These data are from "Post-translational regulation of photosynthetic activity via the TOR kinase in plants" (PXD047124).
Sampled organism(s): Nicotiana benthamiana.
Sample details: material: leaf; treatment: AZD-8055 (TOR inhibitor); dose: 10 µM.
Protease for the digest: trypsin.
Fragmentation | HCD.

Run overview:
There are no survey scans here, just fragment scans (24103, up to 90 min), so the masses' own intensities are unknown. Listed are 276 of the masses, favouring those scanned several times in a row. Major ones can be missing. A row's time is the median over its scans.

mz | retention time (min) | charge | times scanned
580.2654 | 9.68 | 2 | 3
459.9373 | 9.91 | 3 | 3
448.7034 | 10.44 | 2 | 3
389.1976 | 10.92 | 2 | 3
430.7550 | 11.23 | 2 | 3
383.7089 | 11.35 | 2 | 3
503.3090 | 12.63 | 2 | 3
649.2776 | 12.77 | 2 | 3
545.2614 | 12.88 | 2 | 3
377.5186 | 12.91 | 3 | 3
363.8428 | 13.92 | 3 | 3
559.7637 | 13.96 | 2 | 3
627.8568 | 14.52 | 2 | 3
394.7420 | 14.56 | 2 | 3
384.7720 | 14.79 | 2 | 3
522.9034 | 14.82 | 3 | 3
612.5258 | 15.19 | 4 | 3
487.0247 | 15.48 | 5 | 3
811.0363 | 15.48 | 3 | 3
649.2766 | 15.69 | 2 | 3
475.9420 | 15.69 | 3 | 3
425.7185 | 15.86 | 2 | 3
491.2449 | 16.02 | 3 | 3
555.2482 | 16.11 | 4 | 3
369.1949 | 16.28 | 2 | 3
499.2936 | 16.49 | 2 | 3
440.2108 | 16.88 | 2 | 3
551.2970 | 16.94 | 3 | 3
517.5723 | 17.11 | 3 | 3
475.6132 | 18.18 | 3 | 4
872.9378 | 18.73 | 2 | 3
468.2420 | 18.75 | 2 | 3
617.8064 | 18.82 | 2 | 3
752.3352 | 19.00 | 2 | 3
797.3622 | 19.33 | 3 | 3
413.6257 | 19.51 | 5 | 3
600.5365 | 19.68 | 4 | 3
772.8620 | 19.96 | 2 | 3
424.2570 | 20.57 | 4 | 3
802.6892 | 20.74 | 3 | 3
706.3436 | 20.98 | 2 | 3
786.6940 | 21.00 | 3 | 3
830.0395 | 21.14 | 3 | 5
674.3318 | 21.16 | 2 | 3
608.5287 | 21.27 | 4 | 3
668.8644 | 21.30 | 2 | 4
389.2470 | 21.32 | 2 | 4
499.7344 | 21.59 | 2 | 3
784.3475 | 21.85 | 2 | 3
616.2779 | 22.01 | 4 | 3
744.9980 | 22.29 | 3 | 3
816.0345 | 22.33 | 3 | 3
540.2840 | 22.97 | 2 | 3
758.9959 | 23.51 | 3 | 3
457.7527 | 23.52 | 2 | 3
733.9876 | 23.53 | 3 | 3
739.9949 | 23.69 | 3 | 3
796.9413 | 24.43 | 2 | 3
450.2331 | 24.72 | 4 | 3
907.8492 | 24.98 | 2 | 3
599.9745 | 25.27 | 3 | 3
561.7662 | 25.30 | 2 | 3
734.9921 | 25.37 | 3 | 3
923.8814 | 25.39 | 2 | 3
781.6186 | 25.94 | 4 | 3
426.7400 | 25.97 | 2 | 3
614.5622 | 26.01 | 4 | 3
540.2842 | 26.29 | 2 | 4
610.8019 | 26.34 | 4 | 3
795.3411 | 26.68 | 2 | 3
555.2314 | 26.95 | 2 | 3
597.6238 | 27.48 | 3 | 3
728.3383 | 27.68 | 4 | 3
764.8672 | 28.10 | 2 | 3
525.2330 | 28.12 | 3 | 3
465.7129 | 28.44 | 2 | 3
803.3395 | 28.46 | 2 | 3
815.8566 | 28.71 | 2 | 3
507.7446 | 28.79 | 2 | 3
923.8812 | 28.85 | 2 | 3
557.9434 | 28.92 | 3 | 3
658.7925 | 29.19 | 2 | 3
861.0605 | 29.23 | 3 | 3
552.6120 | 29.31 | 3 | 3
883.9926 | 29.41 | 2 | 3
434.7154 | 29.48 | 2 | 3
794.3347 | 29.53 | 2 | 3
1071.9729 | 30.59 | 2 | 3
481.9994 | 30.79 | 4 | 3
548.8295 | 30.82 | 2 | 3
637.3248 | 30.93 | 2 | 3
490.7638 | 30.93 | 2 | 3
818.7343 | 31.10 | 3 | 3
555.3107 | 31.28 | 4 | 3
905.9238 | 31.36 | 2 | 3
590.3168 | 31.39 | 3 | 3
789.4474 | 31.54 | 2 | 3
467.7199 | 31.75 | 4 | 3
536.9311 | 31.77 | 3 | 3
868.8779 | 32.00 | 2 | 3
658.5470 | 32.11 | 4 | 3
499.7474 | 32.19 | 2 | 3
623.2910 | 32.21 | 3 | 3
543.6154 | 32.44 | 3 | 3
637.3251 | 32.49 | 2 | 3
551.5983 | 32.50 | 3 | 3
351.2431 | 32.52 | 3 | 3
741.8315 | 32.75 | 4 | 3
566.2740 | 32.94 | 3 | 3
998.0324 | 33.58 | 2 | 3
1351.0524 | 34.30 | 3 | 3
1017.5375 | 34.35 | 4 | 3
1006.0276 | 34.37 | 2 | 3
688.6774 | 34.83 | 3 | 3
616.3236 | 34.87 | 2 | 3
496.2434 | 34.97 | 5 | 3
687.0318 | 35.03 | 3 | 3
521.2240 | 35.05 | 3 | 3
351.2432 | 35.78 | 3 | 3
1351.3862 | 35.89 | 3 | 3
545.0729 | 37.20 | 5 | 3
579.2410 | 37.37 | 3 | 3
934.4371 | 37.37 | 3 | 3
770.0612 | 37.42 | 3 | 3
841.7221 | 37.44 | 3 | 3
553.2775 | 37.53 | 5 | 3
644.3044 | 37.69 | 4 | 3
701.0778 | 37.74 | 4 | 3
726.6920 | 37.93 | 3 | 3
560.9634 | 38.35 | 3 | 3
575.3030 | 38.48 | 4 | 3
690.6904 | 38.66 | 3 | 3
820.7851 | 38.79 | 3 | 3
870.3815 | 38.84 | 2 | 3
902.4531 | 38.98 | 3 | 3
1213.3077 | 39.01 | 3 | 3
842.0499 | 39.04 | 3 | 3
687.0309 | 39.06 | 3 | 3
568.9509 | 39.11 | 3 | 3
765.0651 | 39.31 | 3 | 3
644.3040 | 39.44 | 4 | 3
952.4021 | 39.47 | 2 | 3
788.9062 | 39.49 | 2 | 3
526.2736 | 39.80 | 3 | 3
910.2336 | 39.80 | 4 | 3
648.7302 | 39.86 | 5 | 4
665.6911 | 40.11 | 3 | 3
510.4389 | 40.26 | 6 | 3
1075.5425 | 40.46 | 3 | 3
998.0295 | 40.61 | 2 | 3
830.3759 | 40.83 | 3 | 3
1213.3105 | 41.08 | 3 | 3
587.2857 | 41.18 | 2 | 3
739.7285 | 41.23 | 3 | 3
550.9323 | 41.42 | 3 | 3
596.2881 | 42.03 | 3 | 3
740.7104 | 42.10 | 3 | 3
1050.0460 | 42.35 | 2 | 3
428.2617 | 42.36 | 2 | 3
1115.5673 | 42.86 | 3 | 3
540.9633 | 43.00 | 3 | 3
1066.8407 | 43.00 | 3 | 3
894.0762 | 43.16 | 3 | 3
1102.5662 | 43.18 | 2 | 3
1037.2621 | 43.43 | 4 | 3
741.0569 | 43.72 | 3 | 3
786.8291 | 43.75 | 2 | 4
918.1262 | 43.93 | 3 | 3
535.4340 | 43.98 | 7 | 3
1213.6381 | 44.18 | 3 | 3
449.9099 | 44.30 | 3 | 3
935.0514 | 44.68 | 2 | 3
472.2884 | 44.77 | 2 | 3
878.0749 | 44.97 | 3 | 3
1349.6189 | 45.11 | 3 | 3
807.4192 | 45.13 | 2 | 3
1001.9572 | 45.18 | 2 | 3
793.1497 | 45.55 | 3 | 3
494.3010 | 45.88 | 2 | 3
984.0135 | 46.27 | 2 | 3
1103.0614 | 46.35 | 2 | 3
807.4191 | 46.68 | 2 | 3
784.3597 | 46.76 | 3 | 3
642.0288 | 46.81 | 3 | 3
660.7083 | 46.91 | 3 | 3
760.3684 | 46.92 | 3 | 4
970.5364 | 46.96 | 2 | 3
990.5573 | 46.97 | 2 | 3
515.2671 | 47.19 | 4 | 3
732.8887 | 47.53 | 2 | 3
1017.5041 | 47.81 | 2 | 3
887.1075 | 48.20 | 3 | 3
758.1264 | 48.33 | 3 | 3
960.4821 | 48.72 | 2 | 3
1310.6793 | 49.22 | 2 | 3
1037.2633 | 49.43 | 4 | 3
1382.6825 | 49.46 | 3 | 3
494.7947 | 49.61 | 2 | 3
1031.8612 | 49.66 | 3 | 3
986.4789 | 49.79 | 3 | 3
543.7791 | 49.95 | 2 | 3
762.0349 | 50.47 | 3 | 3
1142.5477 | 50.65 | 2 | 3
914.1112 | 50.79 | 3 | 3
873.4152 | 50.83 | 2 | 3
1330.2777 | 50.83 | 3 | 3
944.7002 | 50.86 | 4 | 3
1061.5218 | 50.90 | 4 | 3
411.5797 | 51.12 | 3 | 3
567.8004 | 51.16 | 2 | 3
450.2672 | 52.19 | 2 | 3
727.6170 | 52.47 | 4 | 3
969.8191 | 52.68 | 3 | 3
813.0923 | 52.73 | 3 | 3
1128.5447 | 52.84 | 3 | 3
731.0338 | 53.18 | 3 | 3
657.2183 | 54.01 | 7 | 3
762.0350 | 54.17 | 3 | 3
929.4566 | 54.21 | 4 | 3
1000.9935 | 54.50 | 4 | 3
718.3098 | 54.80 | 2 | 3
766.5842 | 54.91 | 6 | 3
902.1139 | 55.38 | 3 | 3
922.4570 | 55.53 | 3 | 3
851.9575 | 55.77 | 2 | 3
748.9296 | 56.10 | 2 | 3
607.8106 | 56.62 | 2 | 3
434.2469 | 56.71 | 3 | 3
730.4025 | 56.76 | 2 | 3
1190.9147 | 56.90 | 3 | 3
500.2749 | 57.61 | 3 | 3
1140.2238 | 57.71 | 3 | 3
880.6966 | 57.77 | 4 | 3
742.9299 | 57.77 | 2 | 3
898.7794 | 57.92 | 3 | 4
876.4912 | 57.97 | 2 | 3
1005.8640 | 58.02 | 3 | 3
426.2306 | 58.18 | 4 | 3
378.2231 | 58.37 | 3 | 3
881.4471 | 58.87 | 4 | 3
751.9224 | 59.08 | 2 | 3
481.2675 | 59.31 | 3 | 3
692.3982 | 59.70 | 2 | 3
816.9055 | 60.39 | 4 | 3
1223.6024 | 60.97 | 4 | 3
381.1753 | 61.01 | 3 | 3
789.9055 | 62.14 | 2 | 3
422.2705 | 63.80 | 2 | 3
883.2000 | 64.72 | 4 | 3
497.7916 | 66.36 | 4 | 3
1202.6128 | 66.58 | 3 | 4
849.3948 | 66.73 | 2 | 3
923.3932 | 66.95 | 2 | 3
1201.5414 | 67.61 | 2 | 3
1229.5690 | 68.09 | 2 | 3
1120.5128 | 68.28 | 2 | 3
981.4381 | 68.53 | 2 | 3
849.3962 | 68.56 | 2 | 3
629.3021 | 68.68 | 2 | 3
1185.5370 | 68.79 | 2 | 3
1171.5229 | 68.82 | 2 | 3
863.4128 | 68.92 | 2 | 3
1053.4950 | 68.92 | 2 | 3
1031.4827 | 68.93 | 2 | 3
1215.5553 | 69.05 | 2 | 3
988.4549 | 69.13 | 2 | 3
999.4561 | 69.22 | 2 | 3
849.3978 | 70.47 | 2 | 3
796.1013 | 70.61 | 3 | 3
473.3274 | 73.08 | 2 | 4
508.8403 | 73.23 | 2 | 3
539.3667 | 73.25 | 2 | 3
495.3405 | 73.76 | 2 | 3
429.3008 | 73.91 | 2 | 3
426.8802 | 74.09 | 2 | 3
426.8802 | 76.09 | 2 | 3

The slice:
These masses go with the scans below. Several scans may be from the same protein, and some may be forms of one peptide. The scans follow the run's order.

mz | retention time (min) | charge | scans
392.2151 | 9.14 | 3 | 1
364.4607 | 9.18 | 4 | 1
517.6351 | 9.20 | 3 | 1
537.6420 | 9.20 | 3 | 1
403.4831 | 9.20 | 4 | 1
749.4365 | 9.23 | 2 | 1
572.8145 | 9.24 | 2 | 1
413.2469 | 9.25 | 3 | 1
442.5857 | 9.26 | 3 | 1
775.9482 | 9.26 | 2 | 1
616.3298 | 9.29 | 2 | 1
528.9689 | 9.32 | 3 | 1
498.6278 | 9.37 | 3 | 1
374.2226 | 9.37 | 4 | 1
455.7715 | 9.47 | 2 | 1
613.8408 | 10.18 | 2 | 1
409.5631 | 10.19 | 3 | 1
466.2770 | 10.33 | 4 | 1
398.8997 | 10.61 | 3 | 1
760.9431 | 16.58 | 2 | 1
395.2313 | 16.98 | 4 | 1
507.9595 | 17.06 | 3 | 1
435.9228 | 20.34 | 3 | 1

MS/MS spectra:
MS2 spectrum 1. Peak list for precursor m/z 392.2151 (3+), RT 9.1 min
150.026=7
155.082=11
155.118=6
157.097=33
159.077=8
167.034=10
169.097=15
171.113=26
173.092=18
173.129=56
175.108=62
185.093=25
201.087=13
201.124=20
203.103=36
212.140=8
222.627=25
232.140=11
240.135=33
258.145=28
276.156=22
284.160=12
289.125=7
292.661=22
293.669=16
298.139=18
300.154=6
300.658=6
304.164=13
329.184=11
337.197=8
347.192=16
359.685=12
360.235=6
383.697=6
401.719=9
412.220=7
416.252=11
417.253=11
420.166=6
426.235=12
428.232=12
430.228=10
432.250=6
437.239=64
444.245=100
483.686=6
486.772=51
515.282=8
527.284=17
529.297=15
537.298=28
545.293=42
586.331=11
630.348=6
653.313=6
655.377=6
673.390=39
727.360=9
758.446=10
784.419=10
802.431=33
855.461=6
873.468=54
Candidate sequences:
* TTVAEKTPAEK (prob. 0.99)
Fragment matches: 169.097 = int PA; 171.113 = int VA; 173.092 = int AE-CO; 173.129 = int TV-CO; 175.108 = a2; 185.093 = b2-H2O; 201.087 = int AE; 201.124 = int TV; 203.103 = b2; 222.627 = y4++; 258.145 = y2-H2O; 276.156 = y2; 284.160 = b3-H2O; 298.139 = int PAE; 300.154 = int VAE; 329.184 = y3-H2O; 337.197 = y6++; 347.192 = y3; 401.719 = y7++; 426.235 = y4-H2O; 428.232 = y8-H2O++; 430.228 = int AEKT; 437.239 = y8++; 444.245 = y4; 486.772 = y9++; 527.284 = y5-H2O; 537.298 = y10++; 545.293 = y5; 630.348 = b6; 655.377 = y6-H2O; 673.390 = y6; 784.419 = y7-H2O; 802.431 = y7; 855.461 = y8-H2O; 873.468 = y8

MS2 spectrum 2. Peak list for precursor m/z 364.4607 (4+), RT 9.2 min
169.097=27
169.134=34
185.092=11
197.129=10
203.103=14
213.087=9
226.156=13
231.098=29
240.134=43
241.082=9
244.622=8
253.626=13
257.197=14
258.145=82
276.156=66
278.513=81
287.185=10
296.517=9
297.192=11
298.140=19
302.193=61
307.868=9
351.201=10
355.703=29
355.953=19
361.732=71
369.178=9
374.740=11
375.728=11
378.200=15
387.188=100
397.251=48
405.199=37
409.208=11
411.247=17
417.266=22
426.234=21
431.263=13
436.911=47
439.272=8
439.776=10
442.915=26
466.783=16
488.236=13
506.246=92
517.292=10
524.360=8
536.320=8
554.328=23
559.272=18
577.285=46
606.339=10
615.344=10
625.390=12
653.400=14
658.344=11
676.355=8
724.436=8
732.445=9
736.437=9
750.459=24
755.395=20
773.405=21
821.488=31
Candidate sequences:
* KPAEKKPVATEEK (prob. 0.99)
Fragment matches: 169.097 = int PA; 169.134 = int PV-CO; 197.129 = int PV; 203.103 = y3++; 213.087 = int TE-H2O; 226.156 = b2; 231.098 = int TE; 244.622 = y4-H2O++; 253.626 = y4++; 257.197 = int KK; 258.145 = y2-H2O; 276.156 = y2; 297.192 = b3; 298.140 = int PAE; 378.200 = y7-H2O++; 387.188 = y3-H2O; 405.199 = y3; 409.208 = b4-NH3; 426.234 = b4; 431.263 = b8-NH3++; 436.911 = b12+++; 439.776 = b8++; 442.915 = y12+++; 466.783 = b9-NH3++; 488.236 = y4-H2O; 506.246 = y4; 536.320 = b5-H2O; 554.328 = b5; 559.272 = y5-H2O; 577.285 = y5; 606.339 = y11-H2O++; 615.344 = y11++; 658.344 = y6-H2O; 676.355 = y6; 755.395 = y7-H2O; 773.405 = y7

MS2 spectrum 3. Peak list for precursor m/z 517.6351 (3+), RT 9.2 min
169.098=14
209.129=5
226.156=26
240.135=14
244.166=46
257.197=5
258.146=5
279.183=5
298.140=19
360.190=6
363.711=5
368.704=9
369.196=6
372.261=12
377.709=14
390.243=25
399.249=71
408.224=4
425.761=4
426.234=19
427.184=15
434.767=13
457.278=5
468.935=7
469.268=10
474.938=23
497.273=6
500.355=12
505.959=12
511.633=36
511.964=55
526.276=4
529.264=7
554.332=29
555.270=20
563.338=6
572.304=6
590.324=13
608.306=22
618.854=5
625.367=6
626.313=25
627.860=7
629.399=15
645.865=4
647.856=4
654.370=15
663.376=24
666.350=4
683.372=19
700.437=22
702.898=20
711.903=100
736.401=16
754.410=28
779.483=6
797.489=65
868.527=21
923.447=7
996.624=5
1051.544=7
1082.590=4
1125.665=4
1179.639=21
Candidate sequences:
* KPAEEKAPAEKKPK (prob. 0.99)
Fragment matches: 169.098 = int PA; 209.129 = b2-NH3; 226.156 = b2; 240.135 = int APA; 244.166 = y2; 257.197 = int KK; 258.146 = int EK; 279.183 = b3-H2O; 298.140 = int PAE; 368.704 = b7-H2O++; 369.196 = b7-NH3++; 372.261 = y3; 377.709 = b7++; 390.243 = y7-H2O++; 399.249 = y7++; 408.224 = b4-H2O; 425.761 = y8-H2O++; 426.234 = b4; 427.184 = int PAEE; 434.767 = y8++; 457.278 = int AEKK; 474.938 = y13+++; 500.355 = y4; 511.633 = parent-H2O+++; 511.964 = parent-NH3+++; 526.276 = b10++; 554.332 = y10-H2O++; 563.338 = y10++; 590.324 = b11++; 618.854 = y11-H2O++; 626.313 = int PAEEKA; 627.860 = y11++; 629.399 = y5; 654.370 = b12++; 663.376 = y12++; 666.350 = b6-NH3; 683.372 = b6; 700.437 = y6; 702.898 = b13++; 711.903 = y13++; 736.401 = b7-H2O; 754.410 = b7; 779.483 = y7-H2O; 797.489 = y7; 868.527 = y8; 996.624 = y9; 1051.544 = b10; 1125.665 = y10; 1179.639 = b11

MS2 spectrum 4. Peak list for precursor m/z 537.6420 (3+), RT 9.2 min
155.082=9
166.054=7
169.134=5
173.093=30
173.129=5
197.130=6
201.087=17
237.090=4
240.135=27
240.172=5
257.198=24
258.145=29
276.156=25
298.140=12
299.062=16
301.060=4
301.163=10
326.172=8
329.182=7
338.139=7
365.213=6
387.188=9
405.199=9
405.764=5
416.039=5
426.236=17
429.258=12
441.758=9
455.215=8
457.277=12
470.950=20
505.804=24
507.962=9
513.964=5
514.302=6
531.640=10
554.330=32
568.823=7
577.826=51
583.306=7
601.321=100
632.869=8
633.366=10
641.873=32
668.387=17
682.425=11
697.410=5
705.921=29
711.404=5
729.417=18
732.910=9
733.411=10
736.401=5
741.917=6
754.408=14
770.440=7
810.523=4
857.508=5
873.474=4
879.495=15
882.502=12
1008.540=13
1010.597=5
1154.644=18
Candidate sequences:
* AEKKPAEKKPVEEK (prob. 0.99)
Fragment matches: 169.134 = int PV-CO; 173.093 = a2; 197.130 = int PV; 201.087 = b2; 257.198 = int KK; 258.145 = y2-H2O; 276.156 = y2; 298.140 = int PAE; 301.163 = y5++; 326.172 = int PVE; 329.182 = b3; 365.213 = y6++; 387.188 = y3-H2O; 405.199 = y3; 426.236 = int KPAE; 429.258 = y7++; 441.758 = b8++; 455.215 = int PVEE; 457.277 = b4; 470.950 = y12+++; 505.804 = b9++; 513.964 = y13+++; 514.302 = y13+++ isotope; 531.640 = parent-H2O+++; 554.330 = b5; 568.823 = y10-H2O++; 577.826 = y10++; 583.306 = y5-H2O; 601.321 = y5; 632.869 = y11-H2O++; 633.366 = y11-NH3++; 641.873 = y11++; 668.387 = b12++; 697.410 = y12-NH3++; 705.921 = y12++; 711.404 = y6-H2O; 729.417 = y6; 732.910 = b13++; 733.411 = b13++ isotope; 736.401 = b7-H2O; 754.408 = b7; 770.440 = y13++; 857.508 = y7; 882.502 = b8; 1010.597 = b9; 1154.644 = y10

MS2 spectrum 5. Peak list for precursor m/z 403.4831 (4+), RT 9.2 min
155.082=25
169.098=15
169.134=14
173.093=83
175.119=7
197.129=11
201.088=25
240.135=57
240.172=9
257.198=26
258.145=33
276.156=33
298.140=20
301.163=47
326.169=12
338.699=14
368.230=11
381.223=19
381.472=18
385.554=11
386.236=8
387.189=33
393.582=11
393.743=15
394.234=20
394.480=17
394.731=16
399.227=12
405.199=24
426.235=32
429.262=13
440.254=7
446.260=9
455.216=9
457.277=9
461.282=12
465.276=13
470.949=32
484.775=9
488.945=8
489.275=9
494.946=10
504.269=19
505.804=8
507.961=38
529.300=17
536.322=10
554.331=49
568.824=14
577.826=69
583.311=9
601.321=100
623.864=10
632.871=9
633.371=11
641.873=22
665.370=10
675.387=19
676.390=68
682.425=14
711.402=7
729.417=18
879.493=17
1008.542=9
The same neutral mass as scan 4, at another charge and at about the same time. Recurring here: scan 4's y3, y5, y5++, y6, y7++, y10++, y11++ and y12+++.
Candidate sequences:
* AEKKPAEKKPVEEK (prob. 0.99)
Fragment matches: 169.098 = int PA; 169.134 = int PV-CO; 173.093 = a2; 197.129 = int PV; 201.088 = b2; 257.198 = int KK; 258.145 = y2-H2O; 276.156 = y2; 298.140 = int PAE; 301.163 = y5++; 326.169 = int PVE; 385.554 = y10+++; 387.189 = y3-H2O; 399.227 = parent-NH3++++; 405.199 = y3; 426.235 = int KPAE; 429.262 = y7++; 440.254 = b4-NH3; 455.216 = int PVEE; 457.277 = b4; 470.949 = y12+++; 484.775 = y8-H2O++; 488.945 = b13+++; 489.275 = b13+++ isotope; 504.269 = y4; 505.804 = b9++; 529.300 = y9++; 536.322 = b5-H2O; 554.331 = b5; 568.824 = y10-H2O++; 577.826 = y10++; 583.311 = y5-H2O; 601.321 = y5; 632.871 = y11-H2O++; 633.371 = y11-H2O++ isotope; 641.873 = y11++; 711.402 = y6-H2O; 729.417 = y6

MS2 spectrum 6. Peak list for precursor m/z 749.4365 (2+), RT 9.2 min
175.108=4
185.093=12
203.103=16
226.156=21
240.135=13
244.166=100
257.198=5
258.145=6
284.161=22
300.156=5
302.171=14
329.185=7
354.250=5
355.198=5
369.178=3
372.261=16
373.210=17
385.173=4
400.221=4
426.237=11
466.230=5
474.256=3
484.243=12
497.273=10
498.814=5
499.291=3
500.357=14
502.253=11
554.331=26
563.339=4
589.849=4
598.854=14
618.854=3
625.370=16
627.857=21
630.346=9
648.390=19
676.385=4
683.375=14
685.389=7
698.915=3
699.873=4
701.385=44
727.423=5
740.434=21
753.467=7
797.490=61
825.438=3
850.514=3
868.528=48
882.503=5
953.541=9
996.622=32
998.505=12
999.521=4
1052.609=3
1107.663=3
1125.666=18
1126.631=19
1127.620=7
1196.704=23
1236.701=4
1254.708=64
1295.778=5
Candidate sequences:
* TTVAEKAPAEKKPK (prob. 0.99)
Fragment matches: 175.108 = a2; 185.093 = b2-H2O; 203.103 = b2; 226.156 = y2-H2O; 240.135 = int APA; 244.166 = y2; 257.198 = int KK; 258.145 = int EK; 284.161 = b3-H2O; 300.156 = int VAE; 302.171 = b3; 329.185 = int AEK; 354.250 = y3-H2O; 355.198 = b4-H2O; 369.178 = int APAE; 372.261 = y3; 373.210 = b4; 400.221 = int AEKA; 426.237 = b9-H2O++; 474.256 = a5; 484.243 = b5-H2O; 498.814 = y9++; 500.357 = y4; 502.253 = b5; 554.331 = y10-H2O++; 563.339 = y10++; 589.849 = y11-H2O++; 598.854 = y11++; 618.854 = b12-H2O++; 627.857 = b12++; 630.346 = b6; 648.390 = y12++; 676.385 = b13++; 683.375 = b7-H2O; 698.915 = y13++; 701.385 = b7; 740.434 = parent-H2O++; 797.490 = y7; 850.514 = y8-H2O; 868.528 = y8; 996.622 = y9; 1107.663 = y10-H2O; 1125.666 = y10; 1196.704 = y11; 1236.701 = b12-H2O; 1254.708 = b12; 1295.778 = y12

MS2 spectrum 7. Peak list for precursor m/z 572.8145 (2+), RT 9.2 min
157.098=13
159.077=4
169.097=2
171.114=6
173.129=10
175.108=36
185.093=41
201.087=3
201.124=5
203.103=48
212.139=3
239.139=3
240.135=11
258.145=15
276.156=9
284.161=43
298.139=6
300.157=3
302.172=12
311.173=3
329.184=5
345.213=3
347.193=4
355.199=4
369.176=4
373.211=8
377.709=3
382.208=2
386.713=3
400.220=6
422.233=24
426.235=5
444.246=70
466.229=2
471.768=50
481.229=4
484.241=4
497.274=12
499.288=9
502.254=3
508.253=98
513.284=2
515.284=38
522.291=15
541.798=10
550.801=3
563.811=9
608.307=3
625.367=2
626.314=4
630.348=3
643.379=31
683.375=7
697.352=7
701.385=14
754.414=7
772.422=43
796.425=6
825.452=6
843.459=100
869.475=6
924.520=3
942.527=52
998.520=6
Relative to scan 6, the neutral mass is about 353.24 Da lighter. The peaks in common include scan 6's b2, b3, b4, b5, b6 and b7. Moved by the same mass, divided by the ion's charge: that scan's y7 to 444.246 (y4 here), y8 to 515.284 (y5 here), y9 to 643.379 (y6 here), y10 to 772.422 (y7 here), y10++ to 386.713 (y7++ here).
Candidate sequences:
* TTVAEKAPAEK (prob. 0.99)
Fragment matches: 169.097 = int AP; 171.114 = int VA; 173.129 = int TV-CO; 175.108 = a2; 185.093 = b2-H2O; 201.087 = int AE; 201.124 = int TV; 203.103 = b2; 240.135 = int APA; 258.145 = y5++; 276.156 = y2; 284.161 = b3-H2O; 298.139 = int PAE; 300.157 = int VAE; 302.172 = b3; 329.184 = y3-H2O; 345.213 = a4; 347.193 = y3; 355.199 = b4-H2O; 369.176 = int APAE; 373.211 = b4; 377.709 = y7-H2O++; 386.713 = y7++; 400.220 = int AEKA; 422.233 = y8++; 426.235 = y4-H2O; 444.246 = y4; 471.768 = y9++; 484.241 = b5-H2O; 497.274 = y5-H2O; 502.254 = b5; 513.284 = y10-H2O++; 515.284 = y5; 522.291 = y10++; 563.811 = parent-H2O++; 625.367 = y6-H2O; 630.348 = b6; 643.379 = y6; 683.375 = b7-H2O; 701.385 = b7; 754.414 = y7-H2O; 772.422 = y7; 825.452 = y8-H2O; 843.459 = y8; 869.475 = b9; 924.520 = y9-H2O; 942.527 = y9; 998.520 = b10

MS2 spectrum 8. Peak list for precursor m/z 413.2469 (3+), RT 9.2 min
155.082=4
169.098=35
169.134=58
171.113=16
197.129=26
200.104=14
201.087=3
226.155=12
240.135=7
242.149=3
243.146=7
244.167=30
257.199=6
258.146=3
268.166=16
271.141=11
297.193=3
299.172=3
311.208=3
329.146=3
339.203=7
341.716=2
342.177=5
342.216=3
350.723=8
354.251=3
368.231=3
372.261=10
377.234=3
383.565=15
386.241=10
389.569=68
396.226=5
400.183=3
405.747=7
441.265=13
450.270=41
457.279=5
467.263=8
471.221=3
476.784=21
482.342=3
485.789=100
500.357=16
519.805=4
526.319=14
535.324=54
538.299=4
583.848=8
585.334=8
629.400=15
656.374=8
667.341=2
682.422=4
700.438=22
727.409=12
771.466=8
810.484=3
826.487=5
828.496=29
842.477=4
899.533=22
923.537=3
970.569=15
Candidate sequences:
* APVAAGAAEKKPK (prob. 0.99)
Fragment matches: 169.098 = b2; 169.134 = int PV-CO; 171.113 = int VA; 197.129 = int PV; 200.104 = int AAG; 201.087 = int AE; 226.155 = y2-H2O; 240.135 = int EK-H2O; 242.149 = int VAA; 244.167 = y2; 257.199 = int KK; 258.146 = int EK; 268.166 = b3; 271.141 = int AAGA; 299.172 = int VAAG; 311.208 = a4; 329.146 = int GAAE; 339.203 = b4; 341.716 = y6-H2O++; 350.723 = y6++; 354.251 = y3-H2O; 372.261 = y3; 377.234 = y7-H2O++; 386.241 = y7++; 389.569 = y12+++; 396.226 = int PVAAG; 405.747 = y8-H2O++; 441.265 = y9-H2O++; 450.270 = y9++; 457.279 = int AEKK; 467.263 = b6; 476.784 = y10-H2O++; 485.789 = y10++; 500.357 = y4; 526.319 = y11-H2O++; 535.324 = y11++; 538.299 = b7; 583.848 = y12++; 629.400 = y5; 682.422 = y6-H2O; 700.438 = y6; 810.484 = y8-H2O; 828.496 = y8; 899.533 = y9; 970.569 = y10

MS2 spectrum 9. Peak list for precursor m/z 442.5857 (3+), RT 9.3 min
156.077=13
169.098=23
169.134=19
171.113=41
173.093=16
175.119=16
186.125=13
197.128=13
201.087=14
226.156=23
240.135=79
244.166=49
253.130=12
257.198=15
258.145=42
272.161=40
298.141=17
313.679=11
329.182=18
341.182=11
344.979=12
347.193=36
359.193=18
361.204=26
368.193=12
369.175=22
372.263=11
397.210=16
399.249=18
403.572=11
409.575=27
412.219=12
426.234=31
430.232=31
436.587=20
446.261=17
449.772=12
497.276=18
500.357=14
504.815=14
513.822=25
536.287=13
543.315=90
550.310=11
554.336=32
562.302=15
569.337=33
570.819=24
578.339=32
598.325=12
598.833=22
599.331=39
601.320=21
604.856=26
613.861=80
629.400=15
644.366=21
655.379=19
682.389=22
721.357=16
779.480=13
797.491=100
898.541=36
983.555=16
Candidate sequences:
* KPAAEK[Carbamidomethyl]TPVAEK (prob. 0.20)
* K[Carbamidomethyl]PAAEKTPVAEK (prob. 0.10)
Fragment matches, taking the likeliest candidate: 226.156 = b2; 240.135 = b5-H2O++; 258.145 = y2-H2O; 272.161 = y5++; 313.679 = y6-H2O++; 329.182 = y3-H2O; 347.193 = y3; 369.175 = int PAAE; 397.210 = int PVAE; 436.587 = parent-H2O+++; 446.261 = y4; 497.276 = b5; 543.315 = y5; 599.331 = y11++; 644.366 = y6; 682.389 = b6

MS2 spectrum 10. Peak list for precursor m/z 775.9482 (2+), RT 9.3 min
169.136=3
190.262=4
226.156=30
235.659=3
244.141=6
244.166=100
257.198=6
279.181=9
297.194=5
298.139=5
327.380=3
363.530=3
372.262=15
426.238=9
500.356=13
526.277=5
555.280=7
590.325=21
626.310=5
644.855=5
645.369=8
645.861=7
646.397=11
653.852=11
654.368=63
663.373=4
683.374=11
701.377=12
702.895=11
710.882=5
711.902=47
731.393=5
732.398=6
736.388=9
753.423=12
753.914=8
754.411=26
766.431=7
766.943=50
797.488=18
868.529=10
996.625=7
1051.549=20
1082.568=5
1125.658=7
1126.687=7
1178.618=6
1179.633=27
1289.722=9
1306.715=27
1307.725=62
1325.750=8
Same neutral mass as scan 3, at another charge and at about the same time. Recurring here: that scan's y3, y4, y7, y8, y9, y10, y12++ and y13++.
Candidate sequences:
* KPAEEKAPAEKKPK (prob. 0.99)
Fragment matches: 226.156 = b2; 244.166 = y2; 257.198 = int KK; 279.181 = b3-H2O; 297.194 = b3; 298.139 = int PAE; 372.262 = y3; 426.238 = b4; 500.356 = y4; 526.277 = b10++; 555.280 = b5; 590.325 = b11++; 645.369 = b12-H2O++; 645.861 = b12-NH3++; 654.368 = b12++; 663.373 = y12++; 683.374 = b6; 702.895 = b13++; 711.902 = y13++; 754.411 = b7; 766.943 = parent-H2O++; 797.488 = y7; 868.529 = y8; 996.625 = y9; 1051.549 = b10; 1125.658 = y10; 1179.633 = b11; 1289.722 = b12-H2O; 1307.725 = b12; 1325.750 = y12

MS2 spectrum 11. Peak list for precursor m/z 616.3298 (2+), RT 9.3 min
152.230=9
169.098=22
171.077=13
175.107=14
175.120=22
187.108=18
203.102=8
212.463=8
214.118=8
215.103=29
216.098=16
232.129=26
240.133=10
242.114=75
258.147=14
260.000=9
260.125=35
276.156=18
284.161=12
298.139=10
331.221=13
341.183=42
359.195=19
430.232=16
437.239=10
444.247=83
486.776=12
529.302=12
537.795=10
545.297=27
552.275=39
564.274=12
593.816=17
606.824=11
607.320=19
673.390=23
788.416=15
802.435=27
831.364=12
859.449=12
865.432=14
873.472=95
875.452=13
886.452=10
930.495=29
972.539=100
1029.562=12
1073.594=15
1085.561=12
Relative to scan 1, the neutral mass is about 57.02 Da heavier. The peaks in common include scan 1's y2, y4, y5, y6, y7, y8, y8++ and y9++. Shifted by that mass: scan 1's b2 to 260.125.
Candidate sequences:
* [Carbamidomethyl]-TTVAEKTPAEK (prob. 0.90)
Fragment matches: 169.098 = int PA; 232.129 = a2; 242.114 = b2-H2O; 258.147 = y2-H2O; 260.125 = b2; 276.156 = y2; 298.139 = int PAE; 341.183 = b3-H2O; 359.195 = b3; 430.232 = b4; 437.239 = y8++; 444.247 = y4; 486.776 = y9++; 545.297 = y5; 607.320 = parent-H2O++; 673.390 = y6; 788.416 = b7; 802.435 = y7; 873.472 = y8; 972.539 = y9; 1073.594 = y10; 1085.561 = b10

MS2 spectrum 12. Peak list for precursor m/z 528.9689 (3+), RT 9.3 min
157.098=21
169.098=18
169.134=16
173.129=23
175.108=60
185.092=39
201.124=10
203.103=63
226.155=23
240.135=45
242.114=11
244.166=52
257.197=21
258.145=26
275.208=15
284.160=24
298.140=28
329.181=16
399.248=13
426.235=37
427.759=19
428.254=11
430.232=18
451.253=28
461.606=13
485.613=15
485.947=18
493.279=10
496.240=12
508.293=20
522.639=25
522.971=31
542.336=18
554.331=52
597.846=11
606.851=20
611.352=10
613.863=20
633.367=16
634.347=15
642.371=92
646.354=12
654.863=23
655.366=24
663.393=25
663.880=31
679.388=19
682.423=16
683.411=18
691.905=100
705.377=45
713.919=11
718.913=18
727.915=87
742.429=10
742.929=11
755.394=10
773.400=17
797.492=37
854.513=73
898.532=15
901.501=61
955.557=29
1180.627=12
Candidate sequences:
* TTVAEK[Carbamidomethyl]TPAEKKPK (prob. 0.20)
* TTVAEKTPAEK[Carbamidomethyl]KPK (prob. 0.20)
* TTVAEKTPAEKK[Carbamidomethyl]PK (prob. 0.20)
* TTVAEKTPAE[Carbamidomethyl]KKPK (prob. 0.10)
Fragment matches, taking the likeliest candidate: 175.108 = a2; 185.092 = b2-H2O; 203.103 = b2; 226.155 = y2-H2O; 244.166 = y2; 284.160 = b3-H2O; 298.140 = int PAE; 329.181 = int AEK; 399.248 = y7++; 426.235 = int PAEK; 461.606 = y12+++; 522.971 = parent-H2O+++; 542.336 = y9++; 554.331 = int PAEKK; 597.846 = y10-H2O++; 606.851 = y10++; 633.367 = y11-H2O++; 642.371 = y11++; 682.423 = y6-H2O; 683.411 = y6-NH3; 691.905 = y12++; 742.429 = y13++; 742.929 = y13++ isotope; 797.492 = y7; 898.532 = y8

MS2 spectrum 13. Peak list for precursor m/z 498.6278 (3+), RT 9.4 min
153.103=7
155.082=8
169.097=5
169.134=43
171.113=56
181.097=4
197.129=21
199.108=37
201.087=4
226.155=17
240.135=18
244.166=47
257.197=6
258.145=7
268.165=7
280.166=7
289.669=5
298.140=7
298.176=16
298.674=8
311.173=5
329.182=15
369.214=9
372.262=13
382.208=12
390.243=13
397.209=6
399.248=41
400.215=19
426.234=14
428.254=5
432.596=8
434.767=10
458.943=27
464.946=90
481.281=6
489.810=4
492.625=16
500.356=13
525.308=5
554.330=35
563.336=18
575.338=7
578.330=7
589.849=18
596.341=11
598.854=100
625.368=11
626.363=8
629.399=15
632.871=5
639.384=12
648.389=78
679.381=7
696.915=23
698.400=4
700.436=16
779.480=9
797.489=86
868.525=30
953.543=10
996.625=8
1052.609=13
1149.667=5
Candidate sequences:
* TPVAEKAPAEKKPK (prob. 0.99)
Fragment matches: 169.097 = int AP; 169.134 = int PV-CO; 171.113 = a2; 181.097 = b2-H2O; 197.129 = int PV; 199.108 = b2; 201.087 = int AE; 226.155 = y2-H2O; 240.135 = int APA; 244.166 = y2; 257.197 = int KK; 258.145 = int EK; 268.165 = int PVA; 280.166 = b3-H2O; 298.140 = int PAE; 298.176 = b3; 311.173 = int AEK-H2O; 329.182 = int AEK; 369.214 = b4; 372.262 = y3; 390.243 = y7-H2O++; 397.209 = int PVAE; 399.248 = y7++; 426.234 = int EKAP; 428.254 = int VAEK; 432.596 = y12+++; 434.767 = y8++; 464.946 = y13+++; 489.810 = y9-H2O++; 492.625 = parent-H2O+++; 500.356 = y4; 554.330 = y10-H2O++; 563.336 = y10++; 589.849 = y11-H2O++; 596.341 = int PVAEKA; 598.854 = y11++; 629.399 = y5; 639.384 = y12-H2O++; 648.389 = y12++; 679.381 = b7-H2O; 696.915 = y13++; 700.436 = y6; 779.480 = y7-H2O; 797.489 = y7; 868.525 = y8; 996.625 = y9

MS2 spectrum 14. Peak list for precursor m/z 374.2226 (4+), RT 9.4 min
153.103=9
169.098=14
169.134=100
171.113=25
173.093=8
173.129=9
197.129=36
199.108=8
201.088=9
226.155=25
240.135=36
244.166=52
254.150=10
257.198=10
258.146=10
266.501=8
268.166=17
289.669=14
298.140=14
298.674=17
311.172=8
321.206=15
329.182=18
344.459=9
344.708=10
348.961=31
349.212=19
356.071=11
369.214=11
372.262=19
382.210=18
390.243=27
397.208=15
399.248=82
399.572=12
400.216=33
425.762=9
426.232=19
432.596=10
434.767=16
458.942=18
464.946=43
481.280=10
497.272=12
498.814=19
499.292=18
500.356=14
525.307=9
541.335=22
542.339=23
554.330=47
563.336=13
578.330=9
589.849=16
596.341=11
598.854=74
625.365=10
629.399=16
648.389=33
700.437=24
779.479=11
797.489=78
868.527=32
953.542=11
Same neutral mass as scan 13, in a different charge state and at about the same time. Shared peaks include that scan's y7++, y8, y8++, y10++, y11++, y12++, y12+++ and y13+++.
Candidate sequences:
* TPVAEKAPAEKKPK (prob. 0.99)
Fragment matches: 169.098 = int AP; 169.134 = int PV-CO; 171.113 = a2; 173.093 = int AE-CO; 197.129 = int PV; 199.108 = b2; 201.088 = int AE; 226.155 = y2-H2O; 240.135 = int APA; 244.166 = y2; 257.198 = int KK; 258.146 = int EK; 266.501 = y7+++; 268.166 = int PVA; 298.140 = int PAE; 311.172 = int AEK-H2O; 329.182 = int AEK; 348.961 = y13++++; 349.212 = y13++++ isotope; 369.214 = b4; 372.262 = y3; 390.243 = y7-H2O++; 397.208 = int PVAE; 399.248 = y7++; 399.572 = y11+++; 425.762 = y8-H2O++; 426.232 = int EKAP; 432.596 = y12+++; 434.767 = y8++; 464.946 = y13+++; 498.814 = y9++; 500.356 = y4; 525.307 = int PVAEK; 554.330 = y10-H2O++; 563.336 = y10++; 589.849 = y11-H2O++; 596.341 = int PVAEKA; 598.854 = y11++; 629.399 = y5; 648.389 = y12++; 700.437 = y6; 779.479 = y7-H2O; 797.489 = y7; 868.527 = y8

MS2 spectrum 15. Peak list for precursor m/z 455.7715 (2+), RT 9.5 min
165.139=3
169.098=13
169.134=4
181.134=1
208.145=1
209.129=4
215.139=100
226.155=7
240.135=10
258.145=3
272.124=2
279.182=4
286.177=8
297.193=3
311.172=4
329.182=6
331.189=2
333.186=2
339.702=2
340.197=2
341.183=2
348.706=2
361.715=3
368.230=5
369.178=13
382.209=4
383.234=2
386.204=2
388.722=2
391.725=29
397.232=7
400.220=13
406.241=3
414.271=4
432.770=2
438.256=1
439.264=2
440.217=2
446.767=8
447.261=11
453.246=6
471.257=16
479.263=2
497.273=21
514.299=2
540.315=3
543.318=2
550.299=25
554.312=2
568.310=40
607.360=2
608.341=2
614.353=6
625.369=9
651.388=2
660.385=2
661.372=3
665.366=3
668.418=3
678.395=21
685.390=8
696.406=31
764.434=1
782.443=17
Candidate sequences:
* KPAAEKAPV (prob. 0.99)
Fragment matches: 169.098 = int PA; 208.145 = b2-H2O; 209.129 = b2-NH3; 215.139 = y2; 226.155 = b2; 240.135 = b5-H2O++; 258.145 = int EK; 272.124 = int AAE; 279.182 = b3-H2O; 286.177 = y3; 297.193 = b3; 311.172 = int AEK-H2O; 329.182 = int AEK; 339.702 = b7-H2O++; 340.197 = b7-NH3++; 348.706 = b7++; 368.230 = b4; 369.178 = int PAAE; 388.722 = b8-NH3++; 391.725 = y8++; 397.232 = b8++; 400.220 = int AAEK; 414.271 = y4; 446.767 = parent-H2O++; 447.261 = parent-NH3++; 479.263 = b5-H2O; 497.273 = b5; 543.318 = y5; 568.310 = int PAAEKA; 607.360 = b6-H2O; 608.341 = b6-NH3; 614.353 = y6; 625.369 = b6; 678.395 = b7-H2O; 685.390 = y7; 696.406 = b7; 764.434 = y8-H2O; 782.443 = y8

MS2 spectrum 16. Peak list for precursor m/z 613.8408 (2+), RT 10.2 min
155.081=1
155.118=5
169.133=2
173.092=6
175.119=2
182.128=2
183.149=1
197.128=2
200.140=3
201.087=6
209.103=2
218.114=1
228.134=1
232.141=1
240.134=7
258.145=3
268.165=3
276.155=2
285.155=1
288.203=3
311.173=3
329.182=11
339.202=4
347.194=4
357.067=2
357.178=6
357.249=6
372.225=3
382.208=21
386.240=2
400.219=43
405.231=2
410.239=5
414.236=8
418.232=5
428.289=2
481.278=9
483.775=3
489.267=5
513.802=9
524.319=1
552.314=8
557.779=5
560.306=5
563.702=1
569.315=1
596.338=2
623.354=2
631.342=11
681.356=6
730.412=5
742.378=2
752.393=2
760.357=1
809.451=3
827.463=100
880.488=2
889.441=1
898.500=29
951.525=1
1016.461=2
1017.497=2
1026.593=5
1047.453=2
Candidate sequences:
* AEVKAPAAAAAEK (prob. 0.55)
* AVEKAPAAAAAEK (prob. 0.15)
Fragment matches, taking the likeliest candidate: 173.092 = a2; 201.087 = b2; 240.134 = int APA; 258.145 = y2-H2O; 276.155 = y2; 285.155 = int AAAA; 311.173 = int APAA; 329.182 = y3-H2O; 347.194 = y3; 382.208 = int PAAAA; 400.219 = y9++; 405.231 = b9++; 410.239 = b4-H2O; 418.232 = y4; 481.278 = b5-H2O; 489.267 = y5; 513.802 = y11++; 560.306 = y6; 569.315 = y12-H2O++; 596.338 = b6; 631.342 = y7; 809.451 = b9; 880.488 = b10; 951.525 = b11; 1026.593 = y11

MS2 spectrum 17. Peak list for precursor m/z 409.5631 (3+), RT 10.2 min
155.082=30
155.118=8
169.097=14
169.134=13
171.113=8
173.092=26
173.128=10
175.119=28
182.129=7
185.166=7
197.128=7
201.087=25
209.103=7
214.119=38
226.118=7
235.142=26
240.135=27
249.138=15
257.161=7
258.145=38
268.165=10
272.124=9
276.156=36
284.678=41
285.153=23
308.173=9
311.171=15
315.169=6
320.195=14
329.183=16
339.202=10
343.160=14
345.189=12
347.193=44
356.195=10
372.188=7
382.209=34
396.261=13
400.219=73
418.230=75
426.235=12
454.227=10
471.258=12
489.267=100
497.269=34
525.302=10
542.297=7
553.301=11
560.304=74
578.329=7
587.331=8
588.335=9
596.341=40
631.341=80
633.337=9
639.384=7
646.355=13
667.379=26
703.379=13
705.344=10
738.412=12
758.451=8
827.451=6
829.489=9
Candidate sequences:
* AVEKAPAAAAAEK (prob. 0.90)
* AVEKPAAAAAAEK (prob. 0.05)
Fragment matches, taking the likeliest candidate: 169.097 = int AP; 171.113 = b2; 173.092 = int AE-CO; 201.087 = int AE; 214.119 = int AAA; 240.135 = int APA; 258.145 = y2-H2O; 272.124 = int AAE; 276.156 = y2; 311.171 = int APAA; 329.183 = y3-H2O; 343.160 = int AAAE; 347.193 = y3; 382.209 = int PAAAA; 400.219 = y9++; 418.230 = y4; 426.235 = int EKAP; 471.258 = y5-H2O; 489.267 = y5; 542.297 = y6-H2O; 560.304 = y6; 596.341 = b6; 631.341 = y7; 639.384 = a7; 667.379 = b7; 738.412 = b8

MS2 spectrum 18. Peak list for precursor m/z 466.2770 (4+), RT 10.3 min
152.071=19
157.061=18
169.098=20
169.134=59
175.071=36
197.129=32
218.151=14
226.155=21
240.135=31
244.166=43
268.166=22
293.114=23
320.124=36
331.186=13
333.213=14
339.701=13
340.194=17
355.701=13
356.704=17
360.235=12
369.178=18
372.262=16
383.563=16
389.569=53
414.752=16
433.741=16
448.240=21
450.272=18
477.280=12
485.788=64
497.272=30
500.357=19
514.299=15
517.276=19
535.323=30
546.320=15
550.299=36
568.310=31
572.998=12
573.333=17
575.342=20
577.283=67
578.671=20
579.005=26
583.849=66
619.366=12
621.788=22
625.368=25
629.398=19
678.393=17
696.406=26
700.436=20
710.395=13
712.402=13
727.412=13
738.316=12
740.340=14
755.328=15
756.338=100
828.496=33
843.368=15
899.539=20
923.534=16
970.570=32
Relative to scan 8, this peptide measures about 624.36 Da heavier. Shared peaks include that scan's y8, y9, y9++, y10, y10++, y11++, y12++ and y12+++.
Candidate sequences:
* KPAAEKAPVAAGAAEKKPK (prob. 0.99)
Fragment matches: 169.098 = int PA; 169.134 = int PV-CO; 197.129 = int PV; 226.155 = b2; 240.135 = b5-H2O++; 244.166 = y2; 268.166 = int APV; 339.701 = b7-H2O++; 340.194 = b7-NH3++; 369.178 = int PAAE; 372.262 = y3; 389.569 = y12+++; 414.752 = y8++; 450.272 = y9++; 477.280 = y10-NH3++; 485.788 = y10++; 497.272 = b5; 500.357 = y4; 535.323 = y11++; 546.320 = b12++; 568.310 = int PAAEKA; 575.342 = y12-NH3++; 578.671 = y18+++; 579.005 = y18+++ isotope; 583.849 = y12++; 619.366 = y13++; 625.368 = b6; 629.398 = y5; 678.393 = b7-H2O; 696.406 = b7; 700.436 = y6; 828.496 = y8; 899.539 = y9; 970.570 = y10

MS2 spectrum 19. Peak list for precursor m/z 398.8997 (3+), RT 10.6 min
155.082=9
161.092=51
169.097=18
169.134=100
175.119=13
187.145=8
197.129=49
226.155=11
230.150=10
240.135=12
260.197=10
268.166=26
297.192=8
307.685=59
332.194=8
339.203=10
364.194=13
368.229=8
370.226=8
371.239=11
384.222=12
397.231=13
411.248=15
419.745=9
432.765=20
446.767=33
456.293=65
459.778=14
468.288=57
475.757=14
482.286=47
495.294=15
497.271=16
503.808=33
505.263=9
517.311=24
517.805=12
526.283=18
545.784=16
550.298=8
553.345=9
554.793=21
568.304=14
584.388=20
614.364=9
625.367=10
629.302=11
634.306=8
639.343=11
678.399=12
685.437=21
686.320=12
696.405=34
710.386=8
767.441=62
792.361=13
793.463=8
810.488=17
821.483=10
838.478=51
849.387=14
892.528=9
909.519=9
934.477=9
Candidate sequences:
* KPAVEKAPAAAAA (prob. 0.98)
Fragment matches: 161.092 = y2; 226.155 = b2; 297.192 = b3; 411.248 = b8++; 446.767 = b9++; 482.286 = b10++; 517.805 = b11++; 821.483 = b8; 892.528 = b9

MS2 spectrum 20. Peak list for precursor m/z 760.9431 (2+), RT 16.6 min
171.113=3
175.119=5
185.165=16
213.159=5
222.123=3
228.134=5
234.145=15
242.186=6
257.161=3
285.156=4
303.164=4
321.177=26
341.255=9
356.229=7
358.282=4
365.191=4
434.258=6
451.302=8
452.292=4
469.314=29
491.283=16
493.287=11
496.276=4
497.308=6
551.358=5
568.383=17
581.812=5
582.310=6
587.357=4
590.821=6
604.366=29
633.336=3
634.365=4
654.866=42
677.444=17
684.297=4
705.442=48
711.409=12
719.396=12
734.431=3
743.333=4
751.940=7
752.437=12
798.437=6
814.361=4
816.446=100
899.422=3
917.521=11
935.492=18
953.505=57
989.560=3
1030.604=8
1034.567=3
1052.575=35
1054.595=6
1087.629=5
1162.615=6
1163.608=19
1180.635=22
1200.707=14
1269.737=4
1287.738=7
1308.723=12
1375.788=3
Candidate sequences:
* VLKQVHPDIGISSK (prob. 0.99)
Fragment matches: 171.113 = int IG; 185.165 = a2; 213.159 = b2; 228.134 = int QV; 234.145 = y2; 242.186 = int LK; 257.161 = int KQ; 303.164 = y3-H2O; 321.177 = y3; 341.255 = b3; 356.229 = int KQV; 365.191 = int QVH; 434.258 = y4; 451.302 = b4-H2O; 452.292 = b4-NH3; 469.314 = b4; 491.283 = y5; 493.287 = int KQVH; 496.276 = int PDIGI; 551.358 = b5-NH3; 568.383 = b5; 581.812 = y11-H2O++; 582.310 = y11-NH3++; 590.821 = y11++; 604.366 = y6; 654.866 = y12++; 677.444 = a6; 705.442 = b6; 711.409 = y13++; 719.396 = y7; 751.940 = parent-H2O++; 752.437 = parent-NH3++; 798.437 = y8-H2O; 816.446 = y8; 917.521 = b8; 935.492 = y9-H2O; 953.505 = y9; 1030.604 = b9; 1034.567 = y10-H2O; 1052.575 = y10; 1087.629 = b10; 1162.615 = y11-H2O; 1163.608 = y11-NH3; 1180.635 = y11; 1200.707 = b11; 1269.737 = b12-H2O; 1287.738 = b12; 1308.723 = y12

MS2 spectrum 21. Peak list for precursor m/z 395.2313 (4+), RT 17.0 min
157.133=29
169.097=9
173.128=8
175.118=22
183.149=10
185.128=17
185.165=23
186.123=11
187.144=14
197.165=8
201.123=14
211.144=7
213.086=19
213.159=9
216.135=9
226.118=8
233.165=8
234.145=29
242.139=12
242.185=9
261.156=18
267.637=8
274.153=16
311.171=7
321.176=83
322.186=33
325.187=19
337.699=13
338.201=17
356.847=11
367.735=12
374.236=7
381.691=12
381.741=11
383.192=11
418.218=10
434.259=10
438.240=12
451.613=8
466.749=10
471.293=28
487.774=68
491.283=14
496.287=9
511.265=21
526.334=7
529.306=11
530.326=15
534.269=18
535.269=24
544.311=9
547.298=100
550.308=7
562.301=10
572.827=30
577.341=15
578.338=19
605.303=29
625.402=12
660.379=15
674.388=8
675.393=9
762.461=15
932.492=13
Candidate sequences:
* VLK[Carbamidomethyl]QVHPDIGISSK (prob. 0.40)
* [Carbamidomethyl]-VLKQVHPDIGISSK (prob. 0.35)
Fragment matches, taking the likeliest candidate: 185.165 = a2; 213.159 = b2; 216.135 = y2-H2O; 234.145 = y2; 321.176 = y3; 383.192 = int PDIG; 434.259 = y4; 487.774 = b8++; 491.283 = y5; 526.334 = b4; 544.311 = b9++; 550.308 = int K[Carbamidomethyl]QVH; 572.827 = b10++; 625.402 = b5; 762.461 = b6

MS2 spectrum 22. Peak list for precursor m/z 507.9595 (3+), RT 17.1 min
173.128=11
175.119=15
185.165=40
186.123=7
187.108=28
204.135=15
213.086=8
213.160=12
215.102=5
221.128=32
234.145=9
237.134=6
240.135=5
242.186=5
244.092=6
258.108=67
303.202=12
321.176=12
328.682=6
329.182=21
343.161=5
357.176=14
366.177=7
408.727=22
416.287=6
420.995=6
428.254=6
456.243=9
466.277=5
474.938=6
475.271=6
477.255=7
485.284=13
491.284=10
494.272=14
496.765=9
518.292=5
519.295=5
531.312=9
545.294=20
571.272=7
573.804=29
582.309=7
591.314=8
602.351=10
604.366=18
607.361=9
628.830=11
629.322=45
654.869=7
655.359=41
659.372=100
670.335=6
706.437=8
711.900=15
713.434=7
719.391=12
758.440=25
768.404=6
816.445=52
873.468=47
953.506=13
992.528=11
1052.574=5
Against scan 20, the neutral mass is about 0.99 Da heavier. Recurring here: that scan's y2, y3, y5, y6, y7, y8, y9 and y10. Shifted by that mass, divided by the ion's charge: that scan's y11++ to 591.314, y12++ to 655.359, y13++ to 711.900.
Candidate sequences:
* VLKQ[Deamidated]VHPDIGISSK (prob. 0.98)
Fragment matches: 185.165 = a2; 213.160 = b2; 234.145 = y2; 321.176 = y3; 366.177 = int Q[Deamidated]VH; 408.727 = y8++; 474.938 = y13+++; 475.271 = y13+++ isotope; 477.255 = y9++; 491.284 = y5; 494.272 = int KQ[Deamidated]VH; 582.309 = y11-H2O++; 591.314 = y11++; 604.366 = y6; 655.359 = y12++; 711.900 = y13++; 719.391 = y7; 816.445 = y8; 953.506 = y9; 1052.574 = y10

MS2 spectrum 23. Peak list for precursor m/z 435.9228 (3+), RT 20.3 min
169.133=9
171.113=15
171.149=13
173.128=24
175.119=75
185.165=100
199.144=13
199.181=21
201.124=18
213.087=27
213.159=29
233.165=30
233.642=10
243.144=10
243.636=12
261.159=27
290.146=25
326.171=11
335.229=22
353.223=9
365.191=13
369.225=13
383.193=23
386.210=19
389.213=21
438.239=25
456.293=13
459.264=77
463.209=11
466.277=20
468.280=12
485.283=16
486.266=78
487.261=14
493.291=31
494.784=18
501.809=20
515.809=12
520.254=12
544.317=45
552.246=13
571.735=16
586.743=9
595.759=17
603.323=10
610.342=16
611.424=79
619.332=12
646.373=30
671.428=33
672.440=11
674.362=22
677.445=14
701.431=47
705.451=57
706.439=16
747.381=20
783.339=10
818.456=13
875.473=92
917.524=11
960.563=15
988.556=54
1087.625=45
Candidate sequences:
* VLKQVHPDIGIS (prob. 0.45)
Fragment matches: 185.165 = a2; 201.124 = y2-H2O; 213.159 = b2; 326.171 = int PDI; 353.223 = b6++; 365.191 = int QVH; 383.193 = int PDIG; 459.264 = b8++; 493.291 = int KQVH; 515.809 = b9++; 544.317 = b10++; 677.445 = a6; 705.451 = b6; 917.524 = b8; 1087.625 = b10

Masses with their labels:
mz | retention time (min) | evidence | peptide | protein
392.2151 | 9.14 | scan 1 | TTVAEKTPAEK | a variant or close relative of H2b
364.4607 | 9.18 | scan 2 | KPAEKKPVATEEK | a variant or close relative of H2b
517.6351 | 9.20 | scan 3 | KPAEEKAPAEKKPK | a variant or close relative of H2b
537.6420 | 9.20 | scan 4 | AEKKPAEKKPVEEK | a variant or close relative of H2b
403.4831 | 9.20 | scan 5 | AEKKPAEKKPVEEK | a variant or close relative of H2b
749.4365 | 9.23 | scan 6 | TTVAEKAPAEKKPK | a variant or close relative of H2b
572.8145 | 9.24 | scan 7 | TTVAEKAPAEK | a variant or close relative of H2b
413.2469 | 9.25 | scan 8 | APVAAGAAEKKPK | H2b
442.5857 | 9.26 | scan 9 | KPAAEK[Carbamidomethyl]TPVAEK (only a guess) | a variant or close relative of H2b, if the peptide is right
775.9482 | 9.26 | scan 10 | KPAEEKAPAEKKPK | a variant or close relative of H2b
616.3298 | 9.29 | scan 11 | [Carbamidomethyl]-TTVAEKTPAEK | a variant or close relative of H2b
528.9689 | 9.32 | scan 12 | TTVAEK[Carbamidomethyl]TPAEKKPK (only a guess) | a variant or close relative of H2b, if the peptide is right
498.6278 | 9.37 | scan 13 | TPVAEKAPAEKKPK | a variant or close relative of H2b
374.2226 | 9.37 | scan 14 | TPVAEKAPAEKKPK | a variant or close relative of H2b
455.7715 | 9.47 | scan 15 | KPAAEKAPV | H2b
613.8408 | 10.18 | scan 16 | AEVKAPAAAAAEK (uncertain) | -
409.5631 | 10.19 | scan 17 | AVEKAPAAAAAEK | a variant or close relative of H2b
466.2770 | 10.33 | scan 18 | KPAAEKAPVAAGAAEKKPK | H2b
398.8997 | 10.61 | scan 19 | KPAVEKAPAAAAA | a variant or close relative of H2b
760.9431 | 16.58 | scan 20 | VLKQVHPDIGISSK | H2b
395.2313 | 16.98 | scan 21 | VLK[Carbamidomethyl]QVHPDIGISSK (only a guess) | H2b, if the peptide is right
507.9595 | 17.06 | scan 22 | VLKQ[Deamidated]VHPDIGISSK | H2b
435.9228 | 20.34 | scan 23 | VLKQVHPDIGIS (only a guess) | H2b, if the peptide is right

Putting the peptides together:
- Scans 1, 2, 3, 4, 5, 6, 7, 8, 10, 11, 13, 14, 15, 17, 18, 19, 20 and 22: 13 peptides of Histone H2B (H2b, A2IBL2, Nicotiana benthamiana) or of its close relatives. Scans 9, 12, 21 and 23 may belong here too.